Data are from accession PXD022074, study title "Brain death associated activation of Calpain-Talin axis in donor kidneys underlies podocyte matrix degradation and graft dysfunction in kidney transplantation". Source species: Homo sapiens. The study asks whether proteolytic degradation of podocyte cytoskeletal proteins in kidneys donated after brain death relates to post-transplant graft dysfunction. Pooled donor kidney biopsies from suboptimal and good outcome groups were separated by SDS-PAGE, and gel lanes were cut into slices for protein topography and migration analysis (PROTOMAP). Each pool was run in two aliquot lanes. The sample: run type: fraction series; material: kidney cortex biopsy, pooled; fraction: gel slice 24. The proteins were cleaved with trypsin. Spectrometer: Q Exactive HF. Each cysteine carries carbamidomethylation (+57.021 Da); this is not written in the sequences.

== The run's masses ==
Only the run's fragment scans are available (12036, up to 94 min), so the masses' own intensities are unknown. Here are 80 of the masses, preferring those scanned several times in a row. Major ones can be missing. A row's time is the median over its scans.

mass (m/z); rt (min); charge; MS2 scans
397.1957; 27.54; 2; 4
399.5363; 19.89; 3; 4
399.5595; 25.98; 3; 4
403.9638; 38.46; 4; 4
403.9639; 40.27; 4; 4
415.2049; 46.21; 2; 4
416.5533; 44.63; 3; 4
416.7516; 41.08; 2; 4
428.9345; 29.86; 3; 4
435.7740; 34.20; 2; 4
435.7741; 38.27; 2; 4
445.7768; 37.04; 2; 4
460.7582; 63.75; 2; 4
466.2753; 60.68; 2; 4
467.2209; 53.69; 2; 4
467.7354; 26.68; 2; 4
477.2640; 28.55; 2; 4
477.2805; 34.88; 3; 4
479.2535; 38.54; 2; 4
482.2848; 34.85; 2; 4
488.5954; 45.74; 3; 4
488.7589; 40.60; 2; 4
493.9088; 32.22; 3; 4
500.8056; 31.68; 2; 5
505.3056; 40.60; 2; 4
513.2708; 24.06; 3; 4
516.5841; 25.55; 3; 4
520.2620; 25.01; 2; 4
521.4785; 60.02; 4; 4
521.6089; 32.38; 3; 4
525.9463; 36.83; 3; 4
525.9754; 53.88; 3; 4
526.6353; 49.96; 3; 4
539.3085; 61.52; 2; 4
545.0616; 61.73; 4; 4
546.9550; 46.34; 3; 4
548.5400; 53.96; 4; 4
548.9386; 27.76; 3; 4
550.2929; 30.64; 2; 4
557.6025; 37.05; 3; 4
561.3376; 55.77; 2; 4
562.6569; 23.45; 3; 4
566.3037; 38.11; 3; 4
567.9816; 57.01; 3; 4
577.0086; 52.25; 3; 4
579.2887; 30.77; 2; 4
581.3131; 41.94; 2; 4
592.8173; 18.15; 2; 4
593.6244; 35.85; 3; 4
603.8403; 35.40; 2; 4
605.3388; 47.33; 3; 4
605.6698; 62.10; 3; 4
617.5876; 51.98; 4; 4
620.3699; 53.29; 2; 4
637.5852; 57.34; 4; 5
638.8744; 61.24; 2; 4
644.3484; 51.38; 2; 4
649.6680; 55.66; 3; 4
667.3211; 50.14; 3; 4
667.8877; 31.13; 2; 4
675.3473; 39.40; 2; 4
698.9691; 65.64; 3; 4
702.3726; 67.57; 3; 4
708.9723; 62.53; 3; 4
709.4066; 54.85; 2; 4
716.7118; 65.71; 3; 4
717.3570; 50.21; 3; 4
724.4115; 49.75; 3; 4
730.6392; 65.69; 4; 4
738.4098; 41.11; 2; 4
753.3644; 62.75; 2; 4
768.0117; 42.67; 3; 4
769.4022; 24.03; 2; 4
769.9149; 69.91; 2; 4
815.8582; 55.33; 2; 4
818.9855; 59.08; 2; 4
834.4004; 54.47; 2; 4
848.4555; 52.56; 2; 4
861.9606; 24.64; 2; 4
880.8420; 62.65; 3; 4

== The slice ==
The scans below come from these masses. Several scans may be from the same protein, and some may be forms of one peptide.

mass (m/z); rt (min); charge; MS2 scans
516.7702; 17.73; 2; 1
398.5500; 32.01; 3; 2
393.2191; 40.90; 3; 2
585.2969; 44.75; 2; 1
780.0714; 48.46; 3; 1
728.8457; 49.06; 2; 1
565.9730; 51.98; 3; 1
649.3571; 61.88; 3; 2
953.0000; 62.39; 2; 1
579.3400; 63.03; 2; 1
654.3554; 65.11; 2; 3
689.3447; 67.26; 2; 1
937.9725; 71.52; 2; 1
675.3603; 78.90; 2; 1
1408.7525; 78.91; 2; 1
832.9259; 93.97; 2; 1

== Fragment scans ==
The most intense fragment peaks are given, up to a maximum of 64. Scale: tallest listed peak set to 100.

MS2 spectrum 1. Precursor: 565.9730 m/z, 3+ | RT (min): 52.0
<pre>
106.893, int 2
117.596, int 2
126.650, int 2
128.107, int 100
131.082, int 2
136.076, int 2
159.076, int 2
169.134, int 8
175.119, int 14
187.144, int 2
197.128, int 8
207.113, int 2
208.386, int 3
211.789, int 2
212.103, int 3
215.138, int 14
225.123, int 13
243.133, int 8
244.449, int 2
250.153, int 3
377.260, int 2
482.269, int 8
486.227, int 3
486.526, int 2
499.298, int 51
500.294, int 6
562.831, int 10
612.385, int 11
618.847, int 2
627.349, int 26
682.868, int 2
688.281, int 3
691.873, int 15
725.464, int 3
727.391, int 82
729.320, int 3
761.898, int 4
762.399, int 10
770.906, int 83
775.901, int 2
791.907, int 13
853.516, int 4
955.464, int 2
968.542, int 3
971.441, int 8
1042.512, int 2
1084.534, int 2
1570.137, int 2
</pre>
Putative peptide: [Acetyl]-LSAEERDQLLPNLR, highly likely
What each peak is: 128.107 a1; 131.082 internal SA-CO; 159.076 internal SA; 175.119 y1; 212.103 internal PN; 215.138 a2; 225.123 b2-H2O; 243.133 b2; 250.153 y4^2; 482.269 y4-NH3; 486.227 b8^2; 499.298 y4; 562.831 y9^2; 612.385 y5; 618.847 y10-NH3^2; 627.349 y10^2; 682.868 y11-H2O^2; 691.873 y11^2; 725.464 y6; 727.391 y12^2; 761.898 y13-H2O^2; 762.399 y13-NH3^2; 770.906 y13^2; 853.516 y7; 968.542 y8; 971.441 b8; 1084.534 b9

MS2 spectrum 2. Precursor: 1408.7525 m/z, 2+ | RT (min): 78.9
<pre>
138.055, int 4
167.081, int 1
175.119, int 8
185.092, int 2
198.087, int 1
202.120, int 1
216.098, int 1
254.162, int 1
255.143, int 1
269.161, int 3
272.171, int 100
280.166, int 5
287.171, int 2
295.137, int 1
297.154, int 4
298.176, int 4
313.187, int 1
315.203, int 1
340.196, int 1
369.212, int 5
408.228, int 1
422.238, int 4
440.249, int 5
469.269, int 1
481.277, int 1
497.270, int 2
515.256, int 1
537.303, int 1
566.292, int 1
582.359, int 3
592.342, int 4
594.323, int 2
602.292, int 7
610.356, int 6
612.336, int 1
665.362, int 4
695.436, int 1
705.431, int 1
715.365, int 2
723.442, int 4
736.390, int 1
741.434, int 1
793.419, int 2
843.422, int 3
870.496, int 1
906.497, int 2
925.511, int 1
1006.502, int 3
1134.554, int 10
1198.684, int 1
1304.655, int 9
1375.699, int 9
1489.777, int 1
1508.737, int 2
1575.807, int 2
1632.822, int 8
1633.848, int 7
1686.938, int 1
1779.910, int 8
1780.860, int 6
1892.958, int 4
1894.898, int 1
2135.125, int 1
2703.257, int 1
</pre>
Putative peptide: AGSVPSLAAGLLFGSLAGLGAYQLSQDPR, almost certain
What each peak is: 167.081 internal PS-H2O; 175.119 y1; 185.092 internal PS; 198.087 b3-H2O; 216.098 b3; 254.162 y2-H2O; 255.143 y2-NH3; 272.171 y2; 280.166 internal PSL-H2O; 297.154 b4-H2O; 298.176 internal PSL; 313.187 internal LAAG; 369.212 internal PSLA; 440.249 internal PSLAA; 497.270 internal PSLAAG; 515.256 y4; 594.323 b7-H2O; 602.292 y5; 612.336 b7; 665.362 b8-H2O; 715.365 y6; 736.390 b9-H2O; 793.419 b10-H2O; 843.422 y7; 906.497 b11-H2O; 1006.502 y8; 1134.554 y10; 1304.655 y12; 1375.699 y13; 1575.807 y15; 1632.822 y16; 1779.910 y17; 1892.958 y18

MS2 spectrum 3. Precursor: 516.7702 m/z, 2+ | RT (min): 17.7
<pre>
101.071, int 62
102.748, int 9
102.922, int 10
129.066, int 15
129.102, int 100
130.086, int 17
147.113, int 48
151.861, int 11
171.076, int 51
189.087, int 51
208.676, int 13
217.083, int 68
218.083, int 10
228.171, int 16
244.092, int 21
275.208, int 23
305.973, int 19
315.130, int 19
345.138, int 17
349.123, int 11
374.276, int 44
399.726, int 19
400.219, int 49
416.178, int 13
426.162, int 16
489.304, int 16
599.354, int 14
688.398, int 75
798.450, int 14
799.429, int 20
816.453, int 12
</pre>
Putative peptide: TDQAQDVKK, almost certain
What each peak is: 101.071 immonium Q; 129.102 y1-H2O; 130.086 y1-NH3; 147.113 y1; 189.087 a2; 217.083 b2; 228.171 internal VK; 244.092 internal DQ; 275.208 y2; 315.130 internal DQA; 345.138 b3; 374.276 y3; 399.726 y7-H2O^2; 400.219 y7-NH3^2; 416.178 b4; 489.304 y4; 599.354 y5-H2O; 688.398 y6; 798.450 y7-H2O; 799.429 y7-NH3; 816.453 y7

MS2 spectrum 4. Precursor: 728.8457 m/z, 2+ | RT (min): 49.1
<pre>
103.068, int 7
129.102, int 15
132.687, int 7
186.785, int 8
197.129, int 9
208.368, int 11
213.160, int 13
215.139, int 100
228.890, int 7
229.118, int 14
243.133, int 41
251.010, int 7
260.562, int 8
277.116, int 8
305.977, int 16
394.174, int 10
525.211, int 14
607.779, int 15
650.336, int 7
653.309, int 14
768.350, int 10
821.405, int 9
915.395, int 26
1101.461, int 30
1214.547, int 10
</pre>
Putative peptide: EILDAFDKMCSK, almost certain
What each peak is: 129.102 y1-H2O; 215.139 a2; 229.118 internal LD; 243.133 b2; 394.174 y3; 525.211 y4; 607.779 y10^2; 653.309 y5; 915.395 y7; 1101.461 y9; 1214.547 y10

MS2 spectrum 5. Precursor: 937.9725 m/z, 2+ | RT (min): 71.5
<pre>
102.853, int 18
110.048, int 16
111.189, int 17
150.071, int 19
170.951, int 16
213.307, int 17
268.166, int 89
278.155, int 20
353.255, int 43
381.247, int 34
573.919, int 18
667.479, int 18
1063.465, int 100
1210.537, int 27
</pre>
Putative peptide: LPGLLGNFPGPFEEEMK, highly likely
What each peak is: 268.166 b3; 278.155 y2; 353.255 a4; 381.247 b4; 1063.465 y9; 1210.537 y10

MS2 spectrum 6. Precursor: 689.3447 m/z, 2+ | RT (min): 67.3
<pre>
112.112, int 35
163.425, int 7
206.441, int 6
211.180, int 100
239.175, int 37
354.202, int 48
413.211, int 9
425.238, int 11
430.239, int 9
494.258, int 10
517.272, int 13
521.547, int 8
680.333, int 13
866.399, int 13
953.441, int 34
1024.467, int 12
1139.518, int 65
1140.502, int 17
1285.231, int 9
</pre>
Putative peptide: [Delta:H(2)C(2)]-VLDASWYSPGTR, more likely than not
What each peak is: 211.180 a2; 239.175 b2; 354.202 b3; 413.211 y4-NH3; 425.238 b4; 430.239 y4; 494.258 b5-H2O; 517.272 y5; 680.333 y6; 866.399 y7; 953.441 y8; 1024.467 y9; 1139.518 y10

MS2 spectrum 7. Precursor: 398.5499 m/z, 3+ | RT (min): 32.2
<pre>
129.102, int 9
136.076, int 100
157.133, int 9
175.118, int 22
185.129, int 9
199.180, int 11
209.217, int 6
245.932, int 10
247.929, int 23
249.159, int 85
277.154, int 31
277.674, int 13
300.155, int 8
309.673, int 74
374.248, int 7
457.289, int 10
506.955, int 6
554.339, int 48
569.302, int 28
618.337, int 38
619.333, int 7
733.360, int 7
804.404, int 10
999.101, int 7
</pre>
Putative peptide: LYLADPM[Oxidation]KAR, almost certain
What each peak is: 136.076 immonium Y; 157.133 internal LA-CO; 175.118 y1; 185.129 internal LA; 249.159 a2; 277.154 b2; 277.674 y5-CH4SO^2; 300.155 internal LAD; 309.673 y5^2; 374.248 y3; 457.289 y4-CH4SO; 554.339 y5-CH4SO; 618.337 y5; 733.360 y6; 804.404 y7

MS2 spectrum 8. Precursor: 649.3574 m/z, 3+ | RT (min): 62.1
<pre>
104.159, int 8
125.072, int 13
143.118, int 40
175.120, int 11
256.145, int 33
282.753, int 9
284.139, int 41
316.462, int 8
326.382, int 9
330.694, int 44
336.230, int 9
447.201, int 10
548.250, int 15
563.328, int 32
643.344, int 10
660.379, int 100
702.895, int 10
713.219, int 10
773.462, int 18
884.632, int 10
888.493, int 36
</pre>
Putative peptide: AVPWYTINLDLPPYKR, highly likely
What each peak is: 143.118 a2; 175.120 y1; 256.145 internal PW-CO; 284.139 internal PW; 330.694 y5^2; 447.201 internal PWY; 548.250 internal PWYT; 563.328 y4; 643.344 prec-H2O^3; 660.379 y5; 773.462 y6; 888.493 y7

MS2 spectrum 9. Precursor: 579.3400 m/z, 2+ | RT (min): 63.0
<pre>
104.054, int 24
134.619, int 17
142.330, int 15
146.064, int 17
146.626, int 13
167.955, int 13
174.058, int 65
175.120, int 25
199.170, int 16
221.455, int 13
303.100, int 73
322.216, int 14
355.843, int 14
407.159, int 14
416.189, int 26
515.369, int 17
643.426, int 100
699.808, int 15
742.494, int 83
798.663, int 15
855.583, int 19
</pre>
Putative peptide: [Acetyl]-MELVQVLKR, almost certain
What each peak is: 104.054 immonium M; 146.064 a1; 174.058 b1; 175.120 y1; 303.100 b2; 322.216 y5^2; 416.189 b3; 515.369 y4; 643.426 y5; 742.494 y6; 855.583 y7

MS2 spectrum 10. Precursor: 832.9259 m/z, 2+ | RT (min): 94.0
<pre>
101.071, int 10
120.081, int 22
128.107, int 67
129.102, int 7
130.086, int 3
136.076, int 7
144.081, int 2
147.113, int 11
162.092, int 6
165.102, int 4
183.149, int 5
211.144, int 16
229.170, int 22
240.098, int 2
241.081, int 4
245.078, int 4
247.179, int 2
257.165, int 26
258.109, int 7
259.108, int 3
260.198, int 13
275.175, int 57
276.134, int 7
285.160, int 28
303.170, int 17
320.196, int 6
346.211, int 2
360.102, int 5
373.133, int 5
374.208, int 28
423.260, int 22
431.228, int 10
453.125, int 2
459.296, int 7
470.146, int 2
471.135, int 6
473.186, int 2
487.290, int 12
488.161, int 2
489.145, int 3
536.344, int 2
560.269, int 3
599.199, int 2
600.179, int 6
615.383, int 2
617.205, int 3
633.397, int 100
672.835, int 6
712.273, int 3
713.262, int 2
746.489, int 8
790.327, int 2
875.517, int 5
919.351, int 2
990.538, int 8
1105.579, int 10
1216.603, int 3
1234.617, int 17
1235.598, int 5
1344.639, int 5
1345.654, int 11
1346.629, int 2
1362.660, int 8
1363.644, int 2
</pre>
Putative peptide: [Acetyl]-LFQEDDEIPLYLK, highly likely
What each peak is: 101.071 immonium Q; 120.081 immonium F; 128.107 a1; 129.102 y1-H2O; 130.086 y1-NH3; 136.076 immonium Y; 147.113 y1; 183.149 internal IP-CO; 211.144 internal IP; 240.098 internal QE-H2O; 245.078 internal ED; 258.109 internal QE; 260.198 y2; 275.175 a2; 276.134 internal FQ; 285.160 b2-H2O; 303.170 b2; 360.102 internal EDD; 373.133 internal QED; 374.208 internal PLY; 423.260 y3; 431.228 b3; 473.186 internal DDEI; 487.290 internal IPLY; 488.161 internal QEDD; 489.145 internal EDDE; 536.344 y4; 560.269 b4; 633.397 y5; 672.835 y11-H2O^2; 746.489 y6; 790.327 b6; 875.517 y7; 990.538 y8; 1105.579 y9; 1216.603 y10-H2O; 1234.617 y10; 1345.654 y11-NH3; 1362.660 y11

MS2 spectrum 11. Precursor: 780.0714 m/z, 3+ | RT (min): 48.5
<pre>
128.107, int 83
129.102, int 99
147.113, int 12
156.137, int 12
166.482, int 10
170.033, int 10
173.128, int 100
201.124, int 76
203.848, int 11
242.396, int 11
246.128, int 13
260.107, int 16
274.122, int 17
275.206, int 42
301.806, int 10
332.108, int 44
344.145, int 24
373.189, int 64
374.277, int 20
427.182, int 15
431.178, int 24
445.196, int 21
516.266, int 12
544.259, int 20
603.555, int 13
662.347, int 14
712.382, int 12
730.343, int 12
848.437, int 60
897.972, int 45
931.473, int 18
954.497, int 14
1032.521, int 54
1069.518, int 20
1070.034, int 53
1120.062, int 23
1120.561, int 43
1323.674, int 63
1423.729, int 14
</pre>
Compared with scan 3, this peptide measures about 1305.67 Da heavier. The peaks in common include that scan's y1, y2 and y3.
Putative peptide: VTDDLVCLVYKTDQAQDVKK, almost certain
What each peak is: 129.102 y1-H2O; 147.113 y1; 173.128 a2; 201.124 b2; 246.128 internal CL-CO; 260.107 internal VC; 274.122 internal CL; 275.206 y2; 332.108 internal TDD; 344.145 internal DDL; 373.189 internal LVC; 374.277 y3; 431.178 b4; 516.266 a5; 544.259 b5; 662.347 y11^2; 848.437 y14^2; 897.972 y15^2; 931.473 y8; 1032.521 y9; 1120.062 y19^2; 1120.561 y19^2 13C; 1323.674 y11

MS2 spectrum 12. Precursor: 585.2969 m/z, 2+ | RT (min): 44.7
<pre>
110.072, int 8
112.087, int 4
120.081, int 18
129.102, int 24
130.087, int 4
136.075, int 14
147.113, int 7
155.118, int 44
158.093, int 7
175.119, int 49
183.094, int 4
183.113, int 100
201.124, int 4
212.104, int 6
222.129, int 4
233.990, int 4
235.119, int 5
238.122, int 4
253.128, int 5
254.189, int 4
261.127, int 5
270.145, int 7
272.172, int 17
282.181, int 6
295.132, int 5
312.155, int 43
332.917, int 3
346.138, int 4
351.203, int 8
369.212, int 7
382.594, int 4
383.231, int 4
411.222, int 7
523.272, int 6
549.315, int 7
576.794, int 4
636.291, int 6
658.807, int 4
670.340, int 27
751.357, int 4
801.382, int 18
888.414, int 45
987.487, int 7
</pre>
Putative peptide: [Delta:H(2)C(2)]-VGVSMFNRPH, more likely than not
What each peak is: 110.072 immonium H; 112.087 immonium R-NH3; 120.081 immonium F; 155.118 a2; 183.113 b2; 235.119 y2-H2O; 253.128 y2; 254.189 a3; 282.181 b3; 351.203 b4-H2O; 369.212 b4; 523.272 y4; 670.340 y5; 801.382 y6; 888.414 y7; 987.487 y8

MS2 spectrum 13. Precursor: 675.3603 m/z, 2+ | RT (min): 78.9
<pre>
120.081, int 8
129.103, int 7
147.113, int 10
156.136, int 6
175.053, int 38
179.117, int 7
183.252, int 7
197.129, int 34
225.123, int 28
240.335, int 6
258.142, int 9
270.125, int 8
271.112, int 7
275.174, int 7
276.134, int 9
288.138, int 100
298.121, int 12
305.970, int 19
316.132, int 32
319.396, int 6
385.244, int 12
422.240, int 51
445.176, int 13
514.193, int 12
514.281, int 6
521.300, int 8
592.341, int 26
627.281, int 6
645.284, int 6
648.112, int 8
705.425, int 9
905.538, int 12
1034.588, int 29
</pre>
Putative peptide: [Acetyl]-CIESLIAVFQK, highly likely
What each peak is: 120.081 immonium F; 129.103 y1-H2O; 147.113 y1; 175.053 a1; 258.142 y2-NH3; 275.174 y2; 276.134 internal FQ; 288.138 a2; 298.121 b2-H2O; 316.132 b2; 385.244 internal SLIA; 422.240 y3; 445.176 b3; 514.193 b4-H2O; 521.300 y4; 592.341 y5; 627.281 b5-H2O; 645.284 b5; 705.425 y6; 905.538 y8; 1034.588 y9

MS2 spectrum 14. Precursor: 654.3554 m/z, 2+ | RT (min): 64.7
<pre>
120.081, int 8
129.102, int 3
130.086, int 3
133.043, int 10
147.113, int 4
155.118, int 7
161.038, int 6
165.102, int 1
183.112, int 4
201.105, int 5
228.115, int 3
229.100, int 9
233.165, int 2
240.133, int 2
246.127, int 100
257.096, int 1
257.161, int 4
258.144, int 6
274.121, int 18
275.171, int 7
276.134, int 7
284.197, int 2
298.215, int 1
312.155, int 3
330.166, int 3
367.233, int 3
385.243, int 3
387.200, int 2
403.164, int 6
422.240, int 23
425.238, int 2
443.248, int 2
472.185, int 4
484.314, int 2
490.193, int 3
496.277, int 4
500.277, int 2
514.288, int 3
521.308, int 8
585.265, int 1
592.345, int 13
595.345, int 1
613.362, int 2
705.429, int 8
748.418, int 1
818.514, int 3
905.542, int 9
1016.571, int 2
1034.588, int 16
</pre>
Relative to scan 13, this peptide measures about 42.01 Da lighter. Recurring here: that scan's y1, y2, y3, y4, y5, y6, y8 and y9. Shifted by that mass: that scan's b2 to 274.121, b3 to 403.164.
Putative peptide: CIESLIAVFQK, almost certain
What each peak is: 120.081 immonium F; 129.102 y1-H2O; 130.086 y1-NH3; 133.043 a1; 147.113 y1; 246.127 a2; 257.161 y2-H2O; 258.144 y2-NH3; 274.121 b2; 275.171 y2; 276.134 internal FQ; 284.197 internal IAV; 298.215 internal LIA; 312.155 internal IES-H2O; 330.166 internal IES; 385.243 internal SLIA; 403.164 b3; 422.240 y3; 443.248 internal IESL; 472.185 b4-H2O; 490.193 b4; 521.308 y4; 585.265 b5-H2O; 592.345 y5; 705.429 y6; 818.514 y7; 905.542 y8; 1016.571 y9-H2O; 1034.588 y9

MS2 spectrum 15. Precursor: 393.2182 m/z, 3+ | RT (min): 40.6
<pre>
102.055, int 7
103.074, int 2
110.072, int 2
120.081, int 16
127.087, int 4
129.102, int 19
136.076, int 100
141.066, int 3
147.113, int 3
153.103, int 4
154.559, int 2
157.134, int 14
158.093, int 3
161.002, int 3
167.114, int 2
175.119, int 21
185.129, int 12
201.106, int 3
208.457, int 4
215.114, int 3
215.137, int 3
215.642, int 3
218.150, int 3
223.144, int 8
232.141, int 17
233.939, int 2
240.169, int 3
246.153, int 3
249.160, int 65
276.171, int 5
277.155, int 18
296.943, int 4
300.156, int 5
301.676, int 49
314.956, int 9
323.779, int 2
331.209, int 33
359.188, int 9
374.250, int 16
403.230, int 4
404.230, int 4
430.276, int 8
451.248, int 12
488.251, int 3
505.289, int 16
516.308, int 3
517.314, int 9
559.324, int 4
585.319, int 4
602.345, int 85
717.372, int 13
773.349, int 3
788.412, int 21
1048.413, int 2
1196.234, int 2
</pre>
Against scan 7, this peptide measures about 16.00 Da lighter. The peaks in common include scan 7's b2, y1 and y3. Shifted by that mass, divided by the ion's charge: scan 7's y5 to 602.345, y5^2 to 301.676, y6 to 717.372, y7 to 788.412.
Putative peptide: LYLADPMKAR, almost certain
What each peak is: 136.076 immonium Y; 157.134 internal LA-CO; 158.093 y1-NH3; 175.119 y1; 185.129 internal LA; 246.153 y2; 249.160 a2; 277.155 b2; 300.156 internal LAD; 301.676 y5^2; 359.188 y6^2; 374.250 y3; 451.248 y8^2; 505.289 y4; 585.319 y5-NH3; 602.345 y5; 717.372 y6; 788.412 y7

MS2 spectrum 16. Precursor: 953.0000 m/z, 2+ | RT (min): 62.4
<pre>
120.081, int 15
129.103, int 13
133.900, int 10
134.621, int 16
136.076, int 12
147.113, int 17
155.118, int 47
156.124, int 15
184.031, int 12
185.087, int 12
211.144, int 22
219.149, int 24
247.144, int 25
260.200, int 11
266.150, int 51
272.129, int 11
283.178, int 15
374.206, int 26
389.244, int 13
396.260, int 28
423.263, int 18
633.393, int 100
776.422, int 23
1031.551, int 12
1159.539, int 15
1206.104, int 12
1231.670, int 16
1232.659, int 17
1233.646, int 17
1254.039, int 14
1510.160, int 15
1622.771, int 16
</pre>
Compared with scan 10, the neutral mass is about 240.15 Da heavier. The peaks in common include that scan's y1, y2, y3 and y5.
Putative peptide: [Delta:H(2)C(2)]-QKLFQEDDEIPLYLK, highly likely
What each peak is: 120.081 immonium F; 129.103 y1-H2O; 136.076 immonium Y; 147.113 y1; 211.144 internal IP; 260.200 y2; 266.150 b2-NH3; 283.178 b2; 396.260 b3; 423.263 y3; 633.393 y5; 1159.539 b9

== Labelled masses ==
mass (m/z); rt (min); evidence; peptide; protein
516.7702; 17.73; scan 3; TDQAQDVKK; SRP9
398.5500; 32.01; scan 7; LYLADPM[Oxidation]KAR; SRP9
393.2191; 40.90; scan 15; LYLADPMKAR; SRP9
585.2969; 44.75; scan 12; [Delta:H(2)C(2)]-VGVSMFNRPH (uncertain); TMEM14C, if the peptide is right
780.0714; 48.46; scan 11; VTDDLVCLVYKTDQAQDVKK; SRP9
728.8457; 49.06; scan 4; EILDAFDKMCSK; PSAP
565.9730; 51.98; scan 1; [Acetyl]-LSAEERDQLLPNLR; PCBD1
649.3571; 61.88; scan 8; AVPWYTINLDLPPYKR; ASAH1
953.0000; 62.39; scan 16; [Delta:H(2)C(2)]-QKLFQEDDEIPLYLK; COX7A2
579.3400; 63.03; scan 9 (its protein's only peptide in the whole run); [Acetyl]-MELVQVLKR; NDUFA12 (rests on one peptide)
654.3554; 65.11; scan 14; CIESLIAVFQK; S100A11
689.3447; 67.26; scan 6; [Delta:H(2)C(2)]-VLDASWYSPGTR (uncertain); TST, if the peptide is right
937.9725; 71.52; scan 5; LPGLLGNFPGPFEEEMK; ASAH1
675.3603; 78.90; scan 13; [Acetyl]-CIESLIAVFQK; S100A11
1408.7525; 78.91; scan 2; AGSVPSLAAGLLFGSLAGLGAYQLSQDPR; TMEM14C
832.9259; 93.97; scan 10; [Acetyl]-LFQEDDEIPLYLK; COX7A2

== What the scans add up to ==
- Scans 3, 7, 11 and 15: 3 peptides of Signal recognition particle 9 kDa protein (SRP9, P49458). These scans cover residues 17-26 and 42-61 of its 86 residues.
- Scans 5 and 8: 2 peptides of Acid ceramidase (ASAH1, Q13510). These scans cover residues 46-61 and 101-117 of its 395 residues.
- Scans 10 and 16: 2 peptides of Cytochrome c oxidase subunit 7A2, mitochondrial (COX7A2, P14406). These scans cover residues 32-46 of its 83 residues.